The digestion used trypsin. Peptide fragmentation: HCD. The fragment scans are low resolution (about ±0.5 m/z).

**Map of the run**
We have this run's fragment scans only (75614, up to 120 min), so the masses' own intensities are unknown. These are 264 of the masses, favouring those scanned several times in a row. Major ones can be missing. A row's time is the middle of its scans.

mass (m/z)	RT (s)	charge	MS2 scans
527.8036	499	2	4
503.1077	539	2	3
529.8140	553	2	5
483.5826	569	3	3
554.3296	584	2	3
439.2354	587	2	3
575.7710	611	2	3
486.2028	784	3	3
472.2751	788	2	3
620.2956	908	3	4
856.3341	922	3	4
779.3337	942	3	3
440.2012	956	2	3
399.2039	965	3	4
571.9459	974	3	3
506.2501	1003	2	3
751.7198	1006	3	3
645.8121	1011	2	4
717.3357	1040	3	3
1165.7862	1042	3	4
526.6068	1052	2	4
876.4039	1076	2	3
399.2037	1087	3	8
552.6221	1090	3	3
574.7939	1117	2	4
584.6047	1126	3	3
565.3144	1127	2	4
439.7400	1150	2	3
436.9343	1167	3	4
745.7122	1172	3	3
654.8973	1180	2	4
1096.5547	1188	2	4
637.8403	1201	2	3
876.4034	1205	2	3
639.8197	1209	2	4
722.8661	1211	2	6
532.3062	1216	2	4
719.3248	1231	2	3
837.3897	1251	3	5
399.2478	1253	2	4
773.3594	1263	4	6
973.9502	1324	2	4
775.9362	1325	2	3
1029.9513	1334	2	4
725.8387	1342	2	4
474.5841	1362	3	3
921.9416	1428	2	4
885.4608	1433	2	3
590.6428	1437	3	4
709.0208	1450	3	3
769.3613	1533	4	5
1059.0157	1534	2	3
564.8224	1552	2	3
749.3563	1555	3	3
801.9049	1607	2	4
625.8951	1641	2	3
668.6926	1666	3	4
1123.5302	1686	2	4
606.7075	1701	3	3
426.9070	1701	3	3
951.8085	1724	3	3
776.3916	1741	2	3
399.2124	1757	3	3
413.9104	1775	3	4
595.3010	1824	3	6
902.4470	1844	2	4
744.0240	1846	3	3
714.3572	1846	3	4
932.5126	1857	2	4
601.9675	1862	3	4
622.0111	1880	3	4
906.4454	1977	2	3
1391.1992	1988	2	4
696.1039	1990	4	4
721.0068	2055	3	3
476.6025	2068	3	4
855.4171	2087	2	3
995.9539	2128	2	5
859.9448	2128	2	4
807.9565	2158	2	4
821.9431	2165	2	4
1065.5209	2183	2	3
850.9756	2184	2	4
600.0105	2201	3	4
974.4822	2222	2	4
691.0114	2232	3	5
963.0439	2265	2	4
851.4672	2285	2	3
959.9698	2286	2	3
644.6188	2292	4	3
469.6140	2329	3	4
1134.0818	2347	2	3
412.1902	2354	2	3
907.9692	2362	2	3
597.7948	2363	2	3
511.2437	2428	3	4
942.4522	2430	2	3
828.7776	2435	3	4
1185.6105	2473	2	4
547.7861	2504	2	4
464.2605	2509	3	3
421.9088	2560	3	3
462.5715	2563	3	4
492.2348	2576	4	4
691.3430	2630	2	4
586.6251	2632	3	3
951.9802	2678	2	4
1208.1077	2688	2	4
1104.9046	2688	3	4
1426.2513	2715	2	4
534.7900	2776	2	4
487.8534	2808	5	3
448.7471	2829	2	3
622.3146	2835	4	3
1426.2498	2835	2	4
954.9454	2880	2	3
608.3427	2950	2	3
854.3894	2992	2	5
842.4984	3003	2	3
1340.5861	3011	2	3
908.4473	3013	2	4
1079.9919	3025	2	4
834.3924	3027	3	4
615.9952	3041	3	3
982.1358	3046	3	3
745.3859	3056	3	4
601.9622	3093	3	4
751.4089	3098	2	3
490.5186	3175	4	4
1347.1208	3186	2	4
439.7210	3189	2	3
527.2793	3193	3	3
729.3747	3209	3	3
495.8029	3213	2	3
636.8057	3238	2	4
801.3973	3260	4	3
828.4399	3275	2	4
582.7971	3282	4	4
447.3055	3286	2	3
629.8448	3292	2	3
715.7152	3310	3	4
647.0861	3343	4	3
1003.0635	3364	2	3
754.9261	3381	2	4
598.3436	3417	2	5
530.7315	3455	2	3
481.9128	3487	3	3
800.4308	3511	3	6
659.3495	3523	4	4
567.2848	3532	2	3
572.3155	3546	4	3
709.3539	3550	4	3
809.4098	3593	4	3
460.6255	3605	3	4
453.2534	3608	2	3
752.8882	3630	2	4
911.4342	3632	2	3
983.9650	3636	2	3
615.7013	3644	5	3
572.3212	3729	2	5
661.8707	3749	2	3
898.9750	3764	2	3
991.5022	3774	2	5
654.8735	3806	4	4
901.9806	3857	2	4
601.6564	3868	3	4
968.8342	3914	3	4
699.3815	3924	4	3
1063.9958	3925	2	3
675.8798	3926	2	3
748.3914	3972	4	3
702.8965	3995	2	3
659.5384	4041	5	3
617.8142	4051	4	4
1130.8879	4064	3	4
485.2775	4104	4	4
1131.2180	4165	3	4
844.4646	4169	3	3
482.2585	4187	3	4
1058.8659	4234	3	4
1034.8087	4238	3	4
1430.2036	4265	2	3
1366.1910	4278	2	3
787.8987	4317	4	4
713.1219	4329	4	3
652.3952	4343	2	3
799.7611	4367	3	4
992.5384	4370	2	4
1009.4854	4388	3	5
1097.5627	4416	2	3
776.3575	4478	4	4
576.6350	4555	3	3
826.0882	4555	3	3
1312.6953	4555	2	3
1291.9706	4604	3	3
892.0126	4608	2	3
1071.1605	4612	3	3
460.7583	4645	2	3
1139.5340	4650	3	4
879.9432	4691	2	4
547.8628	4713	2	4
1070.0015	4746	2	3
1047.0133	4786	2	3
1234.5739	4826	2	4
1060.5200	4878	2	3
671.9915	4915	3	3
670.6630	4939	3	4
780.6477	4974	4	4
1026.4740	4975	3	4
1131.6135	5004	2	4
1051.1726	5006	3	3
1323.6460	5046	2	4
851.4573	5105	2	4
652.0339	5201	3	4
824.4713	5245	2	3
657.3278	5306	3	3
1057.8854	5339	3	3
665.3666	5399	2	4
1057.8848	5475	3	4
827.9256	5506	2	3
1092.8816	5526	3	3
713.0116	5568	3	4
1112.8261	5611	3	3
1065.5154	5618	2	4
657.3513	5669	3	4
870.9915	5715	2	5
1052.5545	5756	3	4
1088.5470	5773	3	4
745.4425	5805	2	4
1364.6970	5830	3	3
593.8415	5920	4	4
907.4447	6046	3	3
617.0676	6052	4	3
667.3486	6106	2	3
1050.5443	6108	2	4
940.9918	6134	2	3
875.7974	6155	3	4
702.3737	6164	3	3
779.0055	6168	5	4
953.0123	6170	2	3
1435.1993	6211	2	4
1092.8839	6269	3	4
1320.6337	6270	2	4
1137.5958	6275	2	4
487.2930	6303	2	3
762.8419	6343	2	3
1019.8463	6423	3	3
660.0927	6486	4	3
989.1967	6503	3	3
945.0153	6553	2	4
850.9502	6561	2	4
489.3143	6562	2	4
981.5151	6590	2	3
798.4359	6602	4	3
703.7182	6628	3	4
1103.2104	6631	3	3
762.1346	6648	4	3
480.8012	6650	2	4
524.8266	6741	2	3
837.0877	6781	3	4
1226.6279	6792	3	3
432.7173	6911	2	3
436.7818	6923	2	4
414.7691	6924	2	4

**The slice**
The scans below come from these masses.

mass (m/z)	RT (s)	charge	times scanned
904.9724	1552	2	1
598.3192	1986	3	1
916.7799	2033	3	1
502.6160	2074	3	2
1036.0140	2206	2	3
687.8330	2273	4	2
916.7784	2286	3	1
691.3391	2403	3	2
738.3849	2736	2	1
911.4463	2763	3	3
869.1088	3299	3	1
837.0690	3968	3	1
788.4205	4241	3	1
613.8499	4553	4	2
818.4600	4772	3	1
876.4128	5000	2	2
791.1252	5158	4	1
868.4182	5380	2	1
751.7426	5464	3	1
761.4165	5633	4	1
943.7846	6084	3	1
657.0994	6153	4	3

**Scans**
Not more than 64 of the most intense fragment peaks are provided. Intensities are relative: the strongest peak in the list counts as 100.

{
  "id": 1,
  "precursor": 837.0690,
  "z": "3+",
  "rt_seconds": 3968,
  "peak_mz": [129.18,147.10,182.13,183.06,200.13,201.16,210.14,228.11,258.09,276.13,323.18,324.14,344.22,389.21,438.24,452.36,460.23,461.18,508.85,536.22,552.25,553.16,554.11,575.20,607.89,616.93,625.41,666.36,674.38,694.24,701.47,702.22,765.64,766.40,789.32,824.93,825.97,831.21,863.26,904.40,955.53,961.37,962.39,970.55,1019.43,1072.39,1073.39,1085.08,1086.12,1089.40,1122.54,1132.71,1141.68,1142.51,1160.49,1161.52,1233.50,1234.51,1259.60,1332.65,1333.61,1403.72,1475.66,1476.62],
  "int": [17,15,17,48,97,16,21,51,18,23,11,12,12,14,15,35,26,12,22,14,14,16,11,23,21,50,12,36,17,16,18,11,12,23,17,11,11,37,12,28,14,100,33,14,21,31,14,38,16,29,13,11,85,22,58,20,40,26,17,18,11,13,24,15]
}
Peaks accounted for: 147.10 y1 +Q, 276.13 y2 +E, 389.21 y3 +I, 460.23 y4 +A, 575.20 y5 +D, 674.38 y6 +V, 789.32 y7 +D, 904.40 y8 +D, 961.37 y9 +G, 1089.40 y10 +Q, 1160.49 y11 +A, 1259.60 y12 +V, 1475.66 y14 +SE, 863.26 y16^2+ +HL, 1085.08 y21^2+, 1141.68 y22^2+ +I, 228.11 b2 +QV, 258.09 y2-H2O, 1072.39 y10-NH3, 1132.71 y22-H2O^2+, 210.14 b2-H2O, 323.18 b3-H2O, 324.14 b3-NH3, 438.24 b4-H2O, 553.16 b5-H2O, 616.93 b12-H2O^2+, 1332.65 b13-NH3, 666.36 b13-H2O^2+, 1403.72 b14-NH3, 200.13 a2, 831.21 precursor-H2O^3+, 962.39 y9 isotope, 1073.39 y10-NH3 isotope, 1161.52 y11 isotope, 1333.61 b13-NH3 isotope, 1476.62 y14 isotope
Candidates, best first: {"QVIDDAAAHLSEVAQGDDVDAIEQ": "90%"}

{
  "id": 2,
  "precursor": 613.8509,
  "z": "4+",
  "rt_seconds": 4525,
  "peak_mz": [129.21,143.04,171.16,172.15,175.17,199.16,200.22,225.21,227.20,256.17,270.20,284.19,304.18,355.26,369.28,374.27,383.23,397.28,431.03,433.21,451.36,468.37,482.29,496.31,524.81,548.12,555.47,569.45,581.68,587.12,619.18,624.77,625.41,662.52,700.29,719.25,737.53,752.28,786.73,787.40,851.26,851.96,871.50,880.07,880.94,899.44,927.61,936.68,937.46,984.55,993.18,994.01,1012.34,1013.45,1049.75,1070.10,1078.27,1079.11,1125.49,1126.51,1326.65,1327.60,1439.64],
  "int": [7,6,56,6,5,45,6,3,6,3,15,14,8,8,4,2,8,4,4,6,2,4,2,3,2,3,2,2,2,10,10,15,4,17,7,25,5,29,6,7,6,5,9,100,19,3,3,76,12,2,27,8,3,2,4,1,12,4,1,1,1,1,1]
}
Peaks accounted for: 175.17 y1 +R, 304.18 y2 +E, 433.21 y3 +E, 548.12 y4 +D, 619.18 y5 +A, 374.27 y6^2+ +K, 737.53 y12^2+, 787.40 y13^2+ +V, 880.07 y15^2+ +GE, 587.12 y15^3+, 936.68 y16^2+ +L, 993.18 y17^2+ +L, 662.52 y17^3+, 1049.75 y18^2+ +L, 1078.27 y19^2+ +G, 719.25 y19^3+, 752.28 y20^3+ +V, 199.16 b2 +VV, 355.26 b4 +VG, 468.37 b5 +L, 927.61 y16-H2O^2+, 171.16 a2, 270.20 a3, 624.77 b12^2+ or y16^3+
Candidates, best first: {"VVVGLLLGEVIRTNELKADEER": "99%"}

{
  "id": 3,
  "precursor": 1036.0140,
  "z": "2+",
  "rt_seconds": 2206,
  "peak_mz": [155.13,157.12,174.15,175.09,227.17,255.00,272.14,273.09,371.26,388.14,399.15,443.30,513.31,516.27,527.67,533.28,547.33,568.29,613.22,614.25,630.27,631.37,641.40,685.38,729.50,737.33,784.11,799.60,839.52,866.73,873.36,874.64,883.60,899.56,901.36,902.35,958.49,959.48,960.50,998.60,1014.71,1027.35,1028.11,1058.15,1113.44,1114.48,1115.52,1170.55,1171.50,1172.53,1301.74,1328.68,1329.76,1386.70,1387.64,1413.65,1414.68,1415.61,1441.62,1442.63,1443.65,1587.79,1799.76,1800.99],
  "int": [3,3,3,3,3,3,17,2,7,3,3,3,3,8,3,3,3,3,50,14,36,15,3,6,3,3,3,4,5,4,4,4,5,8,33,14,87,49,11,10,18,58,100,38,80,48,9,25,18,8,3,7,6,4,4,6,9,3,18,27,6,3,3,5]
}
Peaks accounted for: 533.28 y5, 630.27 y6 +P, 958.49 y9 +SQI, 1170.55 y11 +PD, 1386.70 y13 +SE, 1799.76 y17, 272.14 b2 +RD, 371.26 b3 +V, 685.38 b6 +NTV, 901.36 b8 +SE, 1113.44 b10 +PD, 1328.68 b12 +SQ, 1441.62 b13 +I, 516.27 y5-NH3, 613.22 y6-NH3, 641.40 y12-H2O^2+, 255.00 b2-NH3, 568.29 b5-H2O, 873.36 a8, 1413.65 a13, 998.60 b18^2+ or b9, 1027.35 precursor-H2O^2+, 614.25 y6-NH3 isotope, 631.37 y6 isotope, 902.35 b8 isotope, 959.48 y9 isotope, 1114.48 b10 isotope, 1171.50 y11 isotope, 1329.76 b12 isotope, 1387.64 y13 isotope
Candidates, best first: {"RDVNTVSEPDSQIPPGFRG": "99%"}

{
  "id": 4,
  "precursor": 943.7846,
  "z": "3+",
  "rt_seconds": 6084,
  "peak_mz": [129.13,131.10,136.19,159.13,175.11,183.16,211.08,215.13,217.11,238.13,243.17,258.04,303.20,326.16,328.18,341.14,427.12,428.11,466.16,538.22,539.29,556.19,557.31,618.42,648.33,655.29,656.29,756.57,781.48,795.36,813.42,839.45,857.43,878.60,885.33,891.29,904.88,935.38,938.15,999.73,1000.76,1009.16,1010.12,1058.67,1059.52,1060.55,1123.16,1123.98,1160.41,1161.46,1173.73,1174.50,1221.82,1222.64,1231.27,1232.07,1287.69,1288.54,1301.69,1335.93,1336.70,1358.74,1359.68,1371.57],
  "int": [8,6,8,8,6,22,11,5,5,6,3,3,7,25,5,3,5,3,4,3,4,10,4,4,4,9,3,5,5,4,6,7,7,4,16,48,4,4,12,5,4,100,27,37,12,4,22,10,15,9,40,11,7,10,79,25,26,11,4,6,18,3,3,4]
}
Peaks accounted for: 175.11 y1 +R, 303.20 y3 +GA, 618.42 y5 +WE, 781.48 y6 +Y, 1160.41 y9 +YSE, 839.45 y13^2+, 1009.16 y16^2+ +PLE, 1058.67 y17^2+ +V, 1123.16 y18^2+ +E, 1173.73 y19^2+ +T, 1231.27 y20^2+ +D, 1287.69 y21^2+ +L, 891.29 y22^3+ +P, 813.42 b8, 655.29 b12^2+, 885.33 y22-H2O^3+, 238.13 b3-H2O, 466.16 b5-H2O, 795.36 b8-H2O, 131.10 a2, 938.15 precursor-H2O^3+, 136.19 Imm-Y, 1161.46 y9 isotope
Candidates, best first: {"GTPLDTEVPLERVFDYSEYWEGAR": "99%"}

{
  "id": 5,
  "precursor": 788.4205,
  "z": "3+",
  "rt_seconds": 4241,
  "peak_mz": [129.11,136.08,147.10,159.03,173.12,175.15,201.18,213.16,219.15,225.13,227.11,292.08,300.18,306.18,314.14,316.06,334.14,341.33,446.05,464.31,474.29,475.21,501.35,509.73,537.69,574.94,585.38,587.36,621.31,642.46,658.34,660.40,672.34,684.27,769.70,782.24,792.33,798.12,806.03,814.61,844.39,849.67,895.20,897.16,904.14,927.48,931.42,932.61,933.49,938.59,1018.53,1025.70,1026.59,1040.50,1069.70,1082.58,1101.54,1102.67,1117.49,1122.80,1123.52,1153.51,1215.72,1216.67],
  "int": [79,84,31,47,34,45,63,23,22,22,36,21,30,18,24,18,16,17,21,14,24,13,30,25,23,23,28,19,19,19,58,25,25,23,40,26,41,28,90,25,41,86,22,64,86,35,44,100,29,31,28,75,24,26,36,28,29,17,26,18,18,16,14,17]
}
Peaks accounted for: 175.15 y1 +R, 585.38 y5, 672.34 y6 +S, 844.39 y8 +GD, 931.42 y9 +S, 1101.54 y11 +GL, 897.16 y17^2+, 932.61 y18^2+ +A, 1025.70 y19^2+ +W, 684.27 y19^3+, 1082.58 y20^2+ +L, 201.18 b2 +AE, 314.14 b3 +L, 660.40 b12^2+, 938.59 b18^2+, 173.12 a2, 159.03 Imm-W, 1102.67 y11 isotope
Candidates, best first: {"AELWAGIRHDIGLSGDSPLLSR": "99%"}

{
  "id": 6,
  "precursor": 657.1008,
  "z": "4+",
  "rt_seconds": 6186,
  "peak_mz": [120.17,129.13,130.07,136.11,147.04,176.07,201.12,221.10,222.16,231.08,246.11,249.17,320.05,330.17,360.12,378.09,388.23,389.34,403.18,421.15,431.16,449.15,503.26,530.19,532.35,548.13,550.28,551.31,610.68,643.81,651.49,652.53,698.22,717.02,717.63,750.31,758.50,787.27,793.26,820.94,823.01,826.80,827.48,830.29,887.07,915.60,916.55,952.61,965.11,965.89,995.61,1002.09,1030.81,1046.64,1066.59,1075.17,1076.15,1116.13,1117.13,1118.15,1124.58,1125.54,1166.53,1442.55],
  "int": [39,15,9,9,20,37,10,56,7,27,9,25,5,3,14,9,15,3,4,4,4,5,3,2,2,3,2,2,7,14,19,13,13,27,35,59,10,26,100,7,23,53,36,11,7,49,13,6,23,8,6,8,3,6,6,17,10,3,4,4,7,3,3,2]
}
Peaks accounted for: 147.04 y1 +K, 246.11 y2 +V, 388.23 y4 +AA, 503.26 y5 +D, 717.63 y7 +LT, 651.49 y12^2+, 758.50 y14^2+ +VD, 823.01 y15^2+ +E, 887.07 y16^2+ +K, 915.60 y17^2+ +G, 965.11 y18^2+ +V, 643.81 y18^3+, 1046.64 y19^2+ +Y, 698.22 y19^3+, 1075.17 y20^2+ +G, 1124.58 y21^2+ +V, 750.31 y21^3+, 793.26 y22^3+ +E, 826.80 y23^3+ +T, 249.17 b2 +FT, 378.09 b3 +E, 129.13 y1-H2O, 787.27 y22-H2O^3+, 231.08 b2-H2O, 360.12 b3-H2O, 221.10 a2, 449.15 a4, 120.17 Imm-F, 136.11 Imm-Y, 389.34 y4 isotope
Candidates, best first: {"FTEVGYVGKEVDSIIRDLTDAAVK": "99%"}

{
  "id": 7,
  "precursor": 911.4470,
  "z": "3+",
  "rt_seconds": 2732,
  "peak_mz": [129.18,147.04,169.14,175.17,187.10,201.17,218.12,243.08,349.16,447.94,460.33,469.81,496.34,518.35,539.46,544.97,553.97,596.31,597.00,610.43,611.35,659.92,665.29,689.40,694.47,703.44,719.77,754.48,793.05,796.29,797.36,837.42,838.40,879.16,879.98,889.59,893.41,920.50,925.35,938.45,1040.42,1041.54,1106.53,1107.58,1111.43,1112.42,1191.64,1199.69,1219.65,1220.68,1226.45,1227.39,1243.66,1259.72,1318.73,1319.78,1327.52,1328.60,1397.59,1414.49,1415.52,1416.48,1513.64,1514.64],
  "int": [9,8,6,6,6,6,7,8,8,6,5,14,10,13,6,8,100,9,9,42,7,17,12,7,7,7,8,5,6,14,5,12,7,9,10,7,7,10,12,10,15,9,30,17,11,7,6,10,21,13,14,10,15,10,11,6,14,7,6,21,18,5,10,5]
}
Peaks accounted for: 147.04 y1 +K, 218.12 y2 +A, 349.16 y3 +M, 175.17 y3^2+, 665.29 y6 +STQ, 796.29 y7 +M, 925.35 y8 +E, 1040.42 y9 +D, 1111.43 y10 +A, 1226.45 y11 +D, 1327.52 y12 +T, 1414.49 y13 +S, 1513.64 y14 +V, 1259.72 y23^2+, 837.42 b7, 938.45 b8 +T, 469.81 b8^2+, 518.35 b9^2+ +P, 1106.53 b10 +A, 553.97 b10^2+, 1219.65 b11 +I, 610.43 b11^2+, 1318.73 b12 +V, 659.92 b12^2+, 703.44 b13^2+ +S, 201.17 y2-NH3, 1397.59 y13-NH3, 920.50 b8-H2O, 187.10 a2, 797.36 y7 isotope, 838.40 b7 isotope, 1041.54 y9 isotope, 1107.58 b10 isotope, 1112.42 y10 isotope, 1220.68 b11 isotope, 1227.39 y11 isotope, 1319.78 b12 isotope, 1328.60 y12 isotope, 1415.52 y13 isotope, 1514.64 y14 isotope
Candidates, best first: {"LTHRLTDTPAIVSTDADEMSTQMAK": "99%"}

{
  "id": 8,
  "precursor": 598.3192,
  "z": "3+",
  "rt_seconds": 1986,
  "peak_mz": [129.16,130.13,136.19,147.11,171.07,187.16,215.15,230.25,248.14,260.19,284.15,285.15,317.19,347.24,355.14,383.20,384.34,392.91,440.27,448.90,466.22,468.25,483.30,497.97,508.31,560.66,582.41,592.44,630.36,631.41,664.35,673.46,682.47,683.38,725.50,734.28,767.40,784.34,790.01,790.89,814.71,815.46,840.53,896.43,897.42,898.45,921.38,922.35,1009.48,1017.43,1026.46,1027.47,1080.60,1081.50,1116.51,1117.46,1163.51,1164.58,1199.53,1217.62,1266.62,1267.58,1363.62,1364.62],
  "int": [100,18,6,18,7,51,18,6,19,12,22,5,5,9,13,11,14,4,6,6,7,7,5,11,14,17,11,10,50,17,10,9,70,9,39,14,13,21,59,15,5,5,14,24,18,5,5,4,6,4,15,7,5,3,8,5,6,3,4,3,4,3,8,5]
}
Peaks accounted for: 147.11 y1 +K, 248.14 y2 +T, 347.24 y3 +V, 630.36 y5 +PW, 767.40 y6 +H, 896.43 y7 +E, 1009.48 y8 +I, 1080.60 y9 +A, 1266.62 y11 +GE, 1363.62 y12 +P, 682.47 y12^2+, 497.97 y13^3+ +K, 840.53 y15^2+ +GM, 560.66 y15^3+, 171.07 b2 +LG, 784.34 b8, 392.91 b8^2+, 1026.46 b10 +IE, 1163.51 b11 +H, 582.41 b11^2+, 129.16 y1-H2O, 673.46 y12-H2O^2+, 284.15 b3-H2O, 384.34 y6^2+ or b8-NH3^2+, 592.44 precursor-H2O^3+, 631.41 y5 isotope, 1027.47 b10 isotope, 1081.50 y9 isotope, 1164.58 b11 isotope, 1267.58 y11 isotope, 1364.62 y12 isotope
Candidates, best first: {"LGMKPGEAIEHPWVTK": "99%"}

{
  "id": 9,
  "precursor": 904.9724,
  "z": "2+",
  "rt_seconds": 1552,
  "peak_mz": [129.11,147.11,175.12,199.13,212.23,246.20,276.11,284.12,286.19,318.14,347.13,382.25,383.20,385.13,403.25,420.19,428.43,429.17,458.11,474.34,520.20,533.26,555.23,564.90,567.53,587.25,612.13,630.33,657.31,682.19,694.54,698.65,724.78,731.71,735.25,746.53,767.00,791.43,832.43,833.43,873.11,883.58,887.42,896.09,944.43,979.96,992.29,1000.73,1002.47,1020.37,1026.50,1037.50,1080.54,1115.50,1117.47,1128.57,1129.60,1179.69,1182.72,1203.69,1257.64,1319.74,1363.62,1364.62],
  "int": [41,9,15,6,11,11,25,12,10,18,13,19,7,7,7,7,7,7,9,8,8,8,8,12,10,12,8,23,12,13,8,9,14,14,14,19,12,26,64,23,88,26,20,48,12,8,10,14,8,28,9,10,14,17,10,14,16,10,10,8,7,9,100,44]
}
Relative to scan 8, the neutral mass is about 15.99 Da heavier. Shared peaks include scan 8's y1, y3, y5, y9 and y12. Moved by the same mass: scan 8's b11 to 1179.69.
Peaks accounted for: 147.11 y1 +K, 347.13 y3 +VT, 533.26 y4 +W, 630.33 y5 +P, 1080.54 y9, 1363.62 y12 +PGE, 746.53 y13^2+ +K, 318.14 b3 +LGM(ox), 1179.69 b11, 129.11 y1-H2O, 429.17 b4-NH3, 896.09 precursor-H2O^2+, 1364.62 y12 isotope
Candidates, best first: {"LGM(ox)KPGEAIEHPWVTK": "99%"}

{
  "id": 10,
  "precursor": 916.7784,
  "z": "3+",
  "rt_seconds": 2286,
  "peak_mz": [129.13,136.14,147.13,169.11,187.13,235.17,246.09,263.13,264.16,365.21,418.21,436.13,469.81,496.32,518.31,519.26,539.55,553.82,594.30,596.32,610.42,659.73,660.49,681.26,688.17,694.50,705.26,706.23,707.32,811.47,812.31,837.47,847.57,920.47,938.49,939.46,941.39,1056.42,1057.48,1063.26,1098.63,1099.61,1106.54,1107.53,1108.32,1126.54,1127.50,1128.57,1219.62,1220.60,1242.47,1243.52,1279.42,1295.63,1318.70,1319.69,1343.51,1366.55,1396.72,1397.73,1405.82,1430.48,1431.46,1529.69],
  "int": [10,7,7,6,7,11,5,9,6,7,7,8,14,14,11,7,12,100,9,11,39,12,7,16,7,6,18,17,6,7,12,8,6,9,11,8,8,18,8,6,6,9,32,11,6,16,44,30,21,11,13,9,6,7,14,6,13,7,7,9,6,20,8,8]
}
Against scan 7, this peptide measures about 15.99 Da heavier. The peaks in common include that scan's b9^2+, b10, b10^2+, b11, b11^2+, b12, b12^2+ and y1. Moved by the same mass: scan 7's y3 to 365.21, y6 to 681.26, y7 to 812.31, y8 to 941.39, y9 to 1056.42.
Peaks accounted for: 147.13 y1 +K, 365.21 y3 +M(ox)A, 594.30 y5 +TQ, 681.26 y6 +S, 812.31 y7 +M, 941.39 y8 +E, 1056.42 y9 +D, 1127.50 y10 +A, 1242.47 y11 +D, 1343.51 y12 +T, 1430.48 y13 +S, 1529.69 y14 +V, 837.47 b7, 938.49 b8 +T, 469.81 b8^2+, 518.31 b9^2+ +P, 1106.54 b10 +A, 553.82 b10^2+, 1219.62 b11 +I, 610.42 b11^2+, 1318.70 b12 +V, 659.73 b12^2+, 1405.82 b13 +S, 811.47 b15^2+ +TD, 129.13 y1-H2O, 705.26 b6-NH3, 920.47 b8-H2O, 187.13 a2, 939.46 b8 isotope, 1057.48 y9 isotope, 1107.53 b10 isotope, 1220.60 b11 isotope, 1243.52 y11 isotope, 1319.69 b12 isotope, 1431.46 y13 isotope
Candidates, best first: {"LTHRLTDTPAIVSTDADEMSTQM(ox)AK": "99%"}

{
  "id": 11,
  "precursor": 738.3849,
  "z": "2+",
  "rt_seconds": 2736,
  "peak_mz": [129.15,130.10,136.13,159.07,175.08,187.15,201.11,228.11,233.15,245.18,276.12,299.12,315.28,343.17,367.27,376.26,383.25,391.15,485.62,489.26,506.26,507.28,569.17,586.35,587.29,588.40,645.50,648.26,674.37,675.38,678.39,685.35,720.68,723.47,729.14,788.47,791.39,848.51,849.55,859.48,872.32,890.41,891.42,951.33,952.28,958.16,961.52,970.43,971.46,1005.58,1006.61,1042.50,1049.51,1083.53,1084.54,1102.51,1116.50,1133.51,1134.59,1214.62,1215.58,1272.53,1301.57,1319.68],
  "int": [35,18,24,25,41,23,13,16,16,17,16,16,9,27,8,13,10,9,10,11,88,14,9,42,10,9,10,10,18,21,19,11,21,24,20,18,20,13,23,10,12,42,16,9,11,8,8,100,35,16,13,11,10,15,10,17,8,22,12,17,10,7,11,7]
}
Peaks accounted for: 175.08 y1 +R, 506.26 y4 +LMS, 678.39 y6 +GD, 791.39 y7 +L, 890.41 y8 +V, 1005.58 y9 +D, 1133.51 y10 +Q, 645.50 y11^2+ +R, 187.15 b2 +SV, 343.17 b3 +R, 586.35 b5 +QD, 685.35 b6 +V, 970.43 b9 +LGD, 1083.53 b10 +L, 1214.62 b11 +M, 1301.57 b12 +S, 489.26 y4-NH3, 1116.50 y10-NH3, 1272.53 y11-NH3, 569.17 b5-NH3, 159.07 a2, 315.28 a3, 507.28 y4 isotope, 587.29 b5 isotope, 891.42 y8 isotope, 971.46 b9 isotope, 1084.54 b10 isotope, 1134.59 y10 isotope, 1215.58 b11 isotope
Candidates, best first: {"SVRQDVLGDLMSR": "99%"}

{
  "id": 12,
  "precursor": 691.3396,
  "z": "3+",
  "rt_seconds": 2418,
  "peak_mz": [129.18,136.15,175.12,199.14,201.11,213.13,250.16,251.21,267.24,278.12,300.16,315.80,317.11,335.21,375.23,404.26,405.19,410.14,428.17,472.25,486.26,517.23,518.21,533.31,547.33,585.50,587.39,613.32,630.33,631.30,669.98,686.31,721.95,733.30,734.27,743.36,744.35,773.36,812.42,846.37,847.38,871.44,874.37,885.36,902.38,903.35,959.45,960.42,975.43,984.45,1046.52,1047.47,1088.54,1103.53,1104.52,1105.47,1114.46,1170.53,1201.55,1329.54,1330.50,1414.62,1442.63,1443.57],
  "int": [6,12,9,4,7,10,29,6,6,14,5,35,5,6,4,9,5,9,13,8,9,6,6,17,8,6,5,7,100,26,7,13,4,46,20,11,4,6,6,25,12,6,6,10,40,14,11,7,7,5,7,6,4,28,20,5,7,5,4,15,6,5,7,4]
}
Relative to scan 3, this peptide measures about 0.98 Da heavier. The peaks in common include that scan's y5, y6 and y11.
Peaks accounted for: 533.31 y5, 267.24 y5^2+, 630.33 y6 +P, 315.80 y6^2+, 743.36 y7 +I, 871.44 y8 +Q, 1170.53 y11 +PDS, 486.26 b4, 587.39 b5 +T, 686.31 b6 +V, 773.36 b7 +S, 902.38 b8 +E, 1114.46 b10 +PD, 1201.55 b11 +S, 1329.54 b12 +Q, 1442.63 b13 +I, 721.95 b13^2+, 613.32 y6-NH3, 885.36 b8-NH3, 129.18 a1, 874.37 a8, 631.30 y6 isotope, 744.35 y7 isotope, 903.35 b8 isotope, 1330.50 b12 isotope, 1443.57 b13 isotope
Candidates, best first: {"RDVN(deam)TVSEPDSQIPPGFRG": "95%"}

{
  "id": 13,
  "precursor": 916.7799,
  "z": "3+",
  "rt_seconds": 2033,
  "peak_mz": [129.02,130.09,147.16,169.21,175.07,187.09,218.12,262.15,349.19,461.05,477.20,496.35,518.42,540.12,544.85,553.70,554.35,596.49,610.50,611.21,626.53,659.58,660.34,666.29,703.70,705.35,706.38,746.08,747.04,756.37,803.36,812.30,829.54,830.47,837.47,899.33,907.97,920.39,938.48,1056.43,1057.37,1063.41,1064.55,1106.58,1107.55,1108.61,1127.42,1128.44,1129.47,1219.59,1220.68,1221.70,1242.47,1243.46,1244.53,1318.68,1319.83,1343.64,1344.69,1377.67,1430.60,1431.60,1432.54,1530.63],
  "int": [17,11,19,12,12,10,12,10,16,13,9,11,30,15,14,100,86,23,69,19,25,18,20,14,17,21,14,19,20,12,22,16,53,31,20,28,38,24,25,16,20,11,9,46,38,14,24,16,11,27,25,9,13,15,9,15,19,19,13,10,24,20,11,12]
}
Same precursor as scan 10, but 4 min earlier. A modification may sit on another residue here, which would move the fragments between the two sites. Recurring here: scan 10's b11^2+, y1, y7, y9, y10, y11, y12 and y13.
Peaks accounted for: 147.16 y1 +K, 218.12 y2 +A, 349.19 y3 +M, 175.07 y3^2+, 477.20 y4 +Q, 812.30 y7 +M(ox)ST, 1056.43 y9 +DE, 1127.42 y10 +A, 1242.47 y11 +D, 1343.64 y12 +T, 1430.60 y13 +S, 837.47 b7, 938.48 b8 +T, 518.42 b9^2+ +P, 1106.58 b10 +A, 553.70 b10^2+, 1219.59 b11 +I, 610.50 b11^2+, 660.34 b12^2+ +V, 703.70 b13^2+ +S, 129.02 y1-H2O, 756.37 y14-H2O^2+, 705.35 b6-NH3, 920.39 b8-H2O, 187.09 a2, 1107.55 b10 isotope, 1128.44 y10 isotope, 1220.68 b11 isotope, 1344.69 y12 isotope, 1431.60 y13 isotope
Candidates, best first: {"LTHRLTDTPAIVSTDADEM(ox)STQMAK": "98%"}

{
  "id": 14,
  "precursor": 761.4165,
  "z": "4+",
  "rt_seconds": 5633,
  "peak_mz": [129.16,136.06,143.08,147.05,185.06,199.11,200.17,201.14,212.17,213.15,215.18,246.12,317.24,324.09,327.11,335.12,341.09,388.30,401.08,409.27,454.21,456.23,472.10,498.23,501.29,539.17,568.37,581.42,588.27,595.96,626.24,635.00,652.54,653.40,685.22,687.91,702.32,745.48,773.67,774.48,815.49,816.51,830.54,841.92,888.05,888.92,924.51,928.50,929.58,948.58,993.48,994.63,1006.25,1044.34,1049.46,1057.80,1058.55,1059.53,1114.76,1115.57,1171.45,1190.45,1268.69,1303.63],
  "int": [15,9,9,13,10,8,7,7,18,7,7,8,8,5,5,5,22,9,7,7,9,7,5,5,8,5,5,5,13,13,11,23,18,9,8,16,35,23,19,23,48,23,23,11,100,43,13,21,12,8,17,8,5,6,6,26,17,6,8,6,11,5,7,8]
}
Peaks accounted for: 147.05 y1 +K, 246.12 y2 +V, 317.24 y3 +A, 388.30 y4 +A, 501.29 y5 +L, 588.27 y6 +S, 702.32 y7 +N, 815.49 y8 +L, 928.50 y9 +L, 1268.69 y12 +PNE, 635.00 y12^2+, 498.23 b4, 409.27 b6^2+ +YR, 539.17 b8^2+ +EM, 1190.45 b9 +L, 595.96 b9^2+, 1303.63 b10 +I, 652.54 b10^2+, 687.91 b11^2+ +A, 745.48 b12^2+ +D, 773.67 b13^2+ +G, 830.54 b14^2+ +I, 888.05 b15^2+ +D, 993.48 b17^2+ +PN, 1114.76 b19^2+ +EL, 1171.45 b20^2+ or y11, 136.06 Imm-Y, 816.51 y8 isotope, 929.58 y9 isotope
Candidates, best first: {"KLQQYREMLIADGIDPNELLNSLAAVK": "99%"}

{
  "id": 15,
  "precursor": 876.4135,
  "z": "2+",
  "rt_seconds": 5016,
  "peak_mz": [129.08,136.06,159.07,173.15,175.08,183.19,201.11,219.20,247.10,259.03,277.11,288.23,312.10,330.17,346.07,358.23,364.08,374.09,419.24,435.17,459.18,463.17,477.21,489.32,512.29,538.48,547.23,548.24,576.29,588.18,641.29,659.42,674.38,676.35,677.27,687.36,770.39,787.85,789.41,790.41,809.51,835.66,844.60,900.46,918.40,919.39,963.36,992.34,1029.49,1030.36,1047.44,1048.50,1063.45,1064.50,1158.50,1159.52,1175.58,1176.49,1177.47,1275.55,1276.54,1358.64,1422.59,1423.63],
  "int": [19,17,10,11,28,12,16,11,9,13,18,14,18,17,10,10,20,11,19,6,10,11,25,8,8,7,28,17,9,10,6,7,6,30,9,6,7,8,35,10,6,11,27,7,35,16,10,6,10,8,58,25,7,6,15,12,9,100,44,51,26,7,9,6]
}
Peaks accounted for: 175.08 y1 +R, 288.23 y2 +I, 419.24 y3 +M, 547.23 y4 +Q, 676.35 y5 +E, 789.41 y6 +L, 918.40 y7 +E, 1047.44 y8 +E, 1176.49 y9 +E, 1275.55 y10 +V, 1422.59 y11 +M(ox), 201.11 b2 +LS, 330.17 b3 +E, 477.21 b4 +M(ox), 576.29 b5 +V, 963.36 b8 +EEE, 659.42 y5-NH3, 900.46 y7-H2O, 1029.49 y8-H2O, 1158.50 y9-H2O, 183.19 b2-H2O, 312.10 b3-H2O, 459.18 b4-H2O, 687.36 b6-H2O, 173.15 a2, 790.41 y6 isotope, 919.39 y7 isotope, 1030.36 y8-H2O isotope, 1048.50 y8 isotope, 1177.47 y9 isotope, 1276.54 y10 isotope, 1423.63 y11 isotope
Candidates, best first: {"LSEM(ox)VEEELEQMIR": "99%"}

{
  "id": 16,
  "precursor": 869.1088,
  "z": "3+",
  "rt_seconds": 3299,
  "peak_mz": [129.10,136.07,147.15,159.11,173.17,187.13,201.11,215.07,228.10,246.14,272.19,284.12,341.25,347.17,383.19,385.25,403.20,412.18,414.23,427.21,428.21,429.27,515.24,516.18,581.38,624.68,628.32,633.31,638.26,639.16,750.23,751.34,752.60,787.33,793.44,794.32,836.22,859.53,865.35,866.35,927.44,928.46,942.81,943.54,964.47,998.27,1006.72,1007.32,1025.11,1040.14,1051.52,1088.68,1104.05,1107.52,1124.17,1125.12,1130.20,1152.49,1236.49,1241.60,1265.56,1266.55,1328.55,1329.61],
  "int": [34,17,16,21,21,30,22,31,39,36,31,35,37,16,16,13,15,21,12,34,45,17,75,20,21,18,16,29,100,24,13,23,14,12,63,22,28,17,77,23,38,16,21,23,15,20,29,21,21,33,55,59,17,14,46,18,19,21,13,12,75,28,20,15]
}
Peaks accounted for: 147.15 y1 +K, 347.17 y3 +AE, 515.24 y5 +PA, 628.32 y6 +I, 927.44 y9 +PDS, 1241.60 y12 +EGK, 1328.55 y13 +S, 942.81 y19^2+, 1007.32 y20^2+ +Q, 1088.68 y21^2+ +Y, 1124.17 y22^2+ +A, 159.11 b2 +SA, 246.14 b3 +S, 836.22 b8, 1107.52 b11 +AVT, 1130.20 b23^2+, 129.10 y1-H2O, 228.10 b3-H2O, 341.25 b4-H2O, 412.18 b5-H2O, 136.07 Imm-Y, 516.18 y5 isotope, 928.46 y9 isotope, 1329.61 y13 isotope
Candidates, best first: {"SASLAYQN(deam)AVTAVSEGKPDSIPAAEK": "70%", "SASLAYQ(deam)NAVTAVSEGKPDSIPAAEK": "20%"}
Positional isomers that this scan does not fully resolve.

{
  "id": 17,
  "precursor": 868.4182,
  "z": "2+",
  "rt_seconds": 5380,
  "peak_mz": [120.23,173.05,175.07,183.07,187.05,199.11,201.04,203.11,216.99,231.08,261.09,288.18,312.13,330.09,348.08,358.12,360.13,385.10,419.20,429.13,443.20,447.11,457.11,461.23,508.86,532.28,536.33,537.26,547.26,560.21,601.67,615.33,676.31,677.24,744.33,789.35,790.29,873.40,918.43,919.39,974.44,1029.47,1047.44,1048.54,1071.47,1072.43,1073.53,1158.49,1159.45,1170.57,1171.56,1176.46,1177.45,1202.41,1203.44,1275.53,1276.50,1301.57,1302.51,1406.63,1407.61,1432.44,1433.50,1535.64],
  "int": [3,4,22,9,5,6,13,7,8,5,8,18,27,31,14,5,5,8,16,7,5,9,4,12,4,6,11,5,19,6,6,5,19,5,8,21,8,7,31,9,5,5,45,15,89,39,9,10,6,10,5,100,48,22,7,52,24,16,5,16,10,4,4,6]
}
Compared with scan 15, this peptide measures about 15.99 Da lighter. Recurring here: scan 15's y3, y4, y5, y6, y7, y8, y9 and y10. Shifted by that mass: scan 15's b4 to 461.23, b5 to 560.21, y11 to 1406.63.
Peaks accounted for: 175.07 y1 +R, 288.18 y2 +I, 419.20 y3 +M, 547.26 y4 +Q, 676.31 y5 +E, 789.35 y6 +L, 918.43 y7 +E, 1047.44 y8 +E, 1176.46 y9 +E, 1275.53 y10 +V, 1406.63 y11 +M, 1535.64 y12 +E, 201.04 b2 +LS, 330.09 b3 +E, 461.23 b4 +M, 560.21 b5 +V, 1029.47 y8-H2O, 1158.49 y9-H2O, 183.07 b2-H2O, 312.13 b3-H2O, 443.20 b4-H2O, 173.05 a2, 532.28 a5, 677.24 y5 isotope, 790.29 y6 isotope, 919.39 y7 isotope, 1048.54 y8 isotope, 1177.45 y9 isotope, 1276.50 y10 isotope, 1407.61 y11 isotope
Candidates, best first: {"LSEMVEEELEQMIR": "99%"}

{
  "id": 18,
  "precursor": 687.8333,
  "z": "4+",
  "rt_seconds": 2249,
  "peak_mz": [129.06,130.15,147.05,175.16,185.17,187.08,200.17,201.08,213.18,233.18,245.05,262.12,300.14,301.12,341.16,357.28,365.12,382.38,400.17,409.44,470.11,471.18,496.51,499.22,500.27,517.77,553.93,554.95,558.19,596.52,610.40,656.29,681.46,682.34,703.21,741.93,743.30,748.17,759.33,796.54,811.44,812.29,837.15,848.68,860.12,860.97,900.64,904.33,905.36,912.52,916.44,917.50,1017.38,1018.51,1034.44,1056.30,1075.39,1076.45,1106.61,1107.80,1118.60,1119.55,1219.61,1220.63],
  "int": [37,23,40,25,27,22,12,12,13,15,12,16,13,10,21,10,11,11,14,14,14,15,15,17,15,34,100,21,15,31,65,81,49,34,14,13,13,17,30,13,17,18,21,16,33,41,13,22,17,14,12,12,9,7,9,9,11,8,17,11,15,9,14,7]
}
Same neutral mass as scan 10, at another charge. The peaks in common include that scan's b11, b11^2+, b15^2+, y1, y3, y6, y7 and y9.
Peaks accounted for: 147.05 y1 +K, 365.12 y3 +M(ox)A, 681.46 y6 +STQ, 341.16 y6^2+, 812.29 y7 +M, 471.18 y8^2+ +E, 1056.30 y9 +D, 1106.61 b10, 553.93 b10^2+, 1219.61 b11 +I, 610.40 b11^2+, 703.21 b13^2+ +VS, 811.44 b15^2+ +TD, 904.33 b17^2+ +AD, 1034.44 b19^2+ +EM, 129.06 y1-H2O, 200.17 y2-H2O, 201.08 y2-NH3, 187.08 a2, 1107.80 b10 isotope, 1220.63 b11 isotope
Candidates, best first: {"LTHRLTDTPAIVSTDADEMSTQM(ox)AK": "98%"}

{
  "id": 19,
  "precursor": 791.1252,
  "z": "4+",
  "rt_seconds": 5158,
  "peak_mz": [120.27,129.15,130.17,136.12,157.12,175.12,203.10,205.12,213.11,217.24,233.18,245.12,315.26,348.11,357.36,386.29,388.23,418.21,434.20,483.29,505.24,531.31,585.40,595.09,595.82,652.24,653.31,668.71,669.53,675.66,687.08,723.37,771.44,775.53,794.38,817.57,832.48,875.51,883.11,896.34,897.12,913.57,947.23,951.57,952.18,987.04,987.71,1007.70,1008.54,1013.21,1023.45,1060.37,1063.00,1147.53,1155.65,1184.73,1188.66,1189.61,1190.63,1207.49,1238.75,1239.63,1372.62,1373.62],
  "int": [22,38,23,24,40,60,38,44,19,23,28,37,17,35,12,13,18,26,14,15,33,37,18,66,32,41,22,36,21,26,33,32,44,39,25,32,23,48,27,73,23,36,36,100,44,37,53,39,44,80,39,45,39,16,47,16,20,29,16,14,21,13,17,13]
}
Peaks accounted for: 175.12 y1 +R, 434.20 y3 +MQ, 505.24 y4 +A, 652.24 y5 +F, 723.37 y6 +A, 794.38 y7 +A, 1023.45 y9 +ND, 1207.49 y11 +AL, 1008.54 y17^2+, 1238.75 y21^2+, 896.34 y23^3+ +PL, 203.10 b2 +MA, 1184.73 b21^2+, 157.12 y1-H2O, 1189.61 y11-H2O, 120.27 Imm-F, 653.31 y5 isotope, 1190.63 y11-H2O isotope
Candidates, best first: {"MASGEPLN(deam)DDDRKPWLQALNDAAFAMQR": "60%", "MASGEPLNDDDRKPWLQ(deam)ALNDAAFAMQR": "20%", "something unlisted": "20%"}
Positional isomers that this scan does not fully resolve.

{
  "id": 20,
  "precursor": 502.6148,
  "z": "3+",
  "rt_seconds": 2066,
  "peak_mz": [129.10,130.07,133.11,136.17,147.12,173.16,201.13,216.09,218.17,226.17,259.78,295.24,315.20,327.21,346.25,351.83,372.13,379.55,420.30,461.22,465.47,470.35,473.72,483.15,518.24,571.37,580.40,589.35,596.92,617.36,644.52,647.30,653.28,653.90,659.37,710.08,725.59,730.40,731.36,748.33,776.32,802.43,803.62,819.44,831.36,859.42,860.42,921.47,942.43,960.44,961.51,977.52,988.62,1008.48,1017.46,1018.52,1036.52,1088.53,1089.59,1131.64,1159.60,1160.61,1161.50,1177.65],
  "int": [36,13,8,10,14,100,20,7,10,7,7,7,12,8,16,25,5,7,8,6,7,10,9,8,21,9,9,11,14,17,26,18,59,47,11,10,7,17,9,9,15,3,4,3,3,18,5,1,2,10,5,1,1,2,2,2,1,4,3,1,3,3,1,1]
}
Peaks accounted for: 147.12 y1 +K, 218.17 y2 +A, 346.25 y3 +K, 461.22 y4 +D, 518.24 y5 +G, 647.30 y6 +E, 776.32 y7 +E, 1036.52 y9 +FL, 596.92 y10^2+ +R, 653.28 y11^2+ +I, 710.08 y12^2+ +L, 473.72 y12^3+, 201.13 b2 +SL, 470.35 b4 +IR, 617.36 b5 +F, 730.40 b6 +L, 859.42 b7 +E, 988.62 b8 +E, 1160.61 b10 +GD, 129.10 y1-H2O, 315.20 y6-H2O^2+, 1018.52 y9-H2O, 173.16 a2, 589.35 a5, 731.36 b6 isotope, 860.42 b7 isotope, 1161.50 b10 isotope
Candidates, best first: {"SLIRFLEEGDKAK": "99%"}

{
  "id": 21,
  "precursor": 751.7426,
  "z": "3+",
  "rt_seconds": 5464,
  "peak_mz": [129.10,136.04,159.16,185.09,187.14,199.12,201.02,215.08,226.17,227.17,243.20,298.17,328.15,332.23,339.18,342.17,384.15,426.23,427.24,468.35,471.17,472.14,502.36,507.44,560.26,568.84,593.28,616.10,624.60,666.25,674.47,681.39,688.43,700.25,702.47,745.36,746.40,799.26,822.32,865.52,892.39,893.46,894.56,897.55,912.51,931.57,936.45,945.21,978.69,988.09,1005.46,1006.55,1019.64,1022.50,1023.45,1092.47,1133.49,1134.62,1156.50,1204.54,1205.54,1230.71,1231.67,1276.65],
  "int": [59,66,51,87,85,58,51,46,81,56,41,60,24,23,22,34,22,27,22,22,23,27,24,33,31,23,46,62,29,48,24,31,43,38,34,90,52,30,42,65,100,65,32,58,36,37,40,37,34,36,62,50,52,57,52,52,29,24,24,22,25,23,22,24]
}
Peaks accounted for: 472.14 y4, 688.43 y6 +SE, 745.36 y7 +G, 892.39 y8 +F, 1005.46 y9 +L, 1133.49 y10 +Q, 1230.71 y11 +P, 616.10 y11^2+, 702.47 y19^3+, 384.15 b3 +M(ox)VH, 822.32 b7, 468.35 b8^2+ +L, 1022.50 b9 +S, 560.26 b10^2+ +P, 624.60 b11^2+ +Q, 746.40 y7 isotope, 893.46 y8 isotope, 1006.55 y9 isotope, 1134.62 y10 isotope, 1231.67 y11 isotope
Candidates, best first: {"M(ox)VHPDIILSPQLFGSEILAR selected as M+1": "95%"}

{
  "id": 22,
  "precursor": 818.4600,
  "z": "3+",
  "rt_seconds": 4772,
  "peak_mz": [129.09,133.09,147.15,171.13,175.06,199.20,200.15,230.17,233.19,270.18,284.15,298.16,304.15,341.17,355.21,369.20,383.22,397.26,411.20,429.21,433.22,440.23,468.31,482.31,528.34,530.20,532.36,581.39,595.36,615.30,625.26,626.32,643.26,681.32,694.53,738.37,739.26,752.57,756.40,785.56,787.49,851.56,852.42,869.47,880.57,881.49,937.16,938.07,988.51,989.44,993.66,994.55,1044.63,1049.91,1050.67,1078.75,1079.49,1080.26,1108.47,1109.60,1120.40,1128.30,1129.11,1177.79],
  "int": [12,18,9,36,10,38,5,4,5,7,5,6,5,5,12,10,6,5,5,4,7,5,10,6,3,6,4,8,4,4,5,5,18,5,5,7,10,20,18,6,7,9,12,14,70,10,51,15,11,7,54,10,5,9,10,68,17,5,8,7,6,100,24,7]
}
Relative to scan 2, the neutral mass is about 0.98 Da heavier. The peaks in common include that scan's y2, y3, y13^2+, y16^2+, y17^2+, y18^2+, y19^2+ and y20^3+.
Peaks accounted for: 175.06 y1 +R, 304.15 y2 +E, 433.22 y3 +E, 681.32 y11^2+, 787.49 y13^2+ +VI, 937.16 y16^2+ +LGE, 993.66 y17^2+ +L, 1049.91 y18^2+ +L, 1078.75 y19^2+ +G, 1128.30 y20^2+ +V, 752.57 y20^3+, 1177.79 y21^2+ +V, 199.20 b2 +VV, 298.16 b3 +V, 355.21 b4 +G, 468.31 b5 +L, 581.39 b6 +L, 694.53 b7 +L, 530.20 y4-H2O, 171.13 a2, 270.18 a3, 852.42 y14^2+ or a9, 880.57 b9 or y15^2+
Candidates, best first: {"VVVGLLLGEVIRTN(deam)ELKADEER": "65%", "something unlisted": "35%"}

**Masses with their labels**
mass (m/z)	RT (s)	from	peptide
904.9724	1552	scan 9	LGM(ox)KPGEAIEHPWVTK
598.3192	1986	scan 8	LGMKPGEAIEHPWVTK
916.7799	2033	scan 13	LTHRLTDTPAIVSTDADEM(ox)STQMAK
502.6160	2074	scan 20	SLIRFLEEGDKAK
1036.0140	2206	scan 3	RDVNTVSEPDSQIPPGFRG
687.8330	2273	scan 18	LTHRLTDTPAIVSTDADEMSTQM(ox)AK
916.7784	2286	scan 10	LTHRLTDTPAIVSTDADEMSTQM(ox)AK
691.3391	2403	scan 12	RDVN(deam)TVSEPDSQIPPGFRG
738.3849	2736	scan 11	SVRQDVLGDLMSR
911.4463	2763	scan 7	LTHRLTDTPAIVSTDADEMSTQMAK
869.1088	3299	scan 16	SASLAYQN(deam)AVTAVSEGKPDSIPAAEK (site uncertain)
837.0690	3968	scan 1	QVIDDAAAHLSEVAQGDDVDAIEQ
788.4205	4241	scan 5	AELWAGIRHDIGLSGDSPLLSR
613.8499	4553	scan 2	VVVGLLLGEVIRTNELKADEER
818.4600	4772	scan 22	VVVGLLLGEVIRTN(deam)ELKADEER (uncertain)
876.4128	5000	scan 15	LSEM(ox)VEEELEQMIR
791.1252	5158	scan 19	MASGEPLN(deam)DDDRKPWLQALNDAAFAMQR (uncertain)
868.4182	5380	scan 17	LSEMVEEELEQMIR
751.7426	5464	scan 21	M(ox)VHPDIILSPQLFGSEILAR selected as M+1
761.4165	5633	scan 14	KLQQYREMLIADGIDPNELLNSLAAVK
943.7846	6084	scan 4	GTPLDTEVPLERVFDYSEYWEGAR
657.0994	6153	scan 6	FTEVGYVGKEVDSIIRDLTDAAVK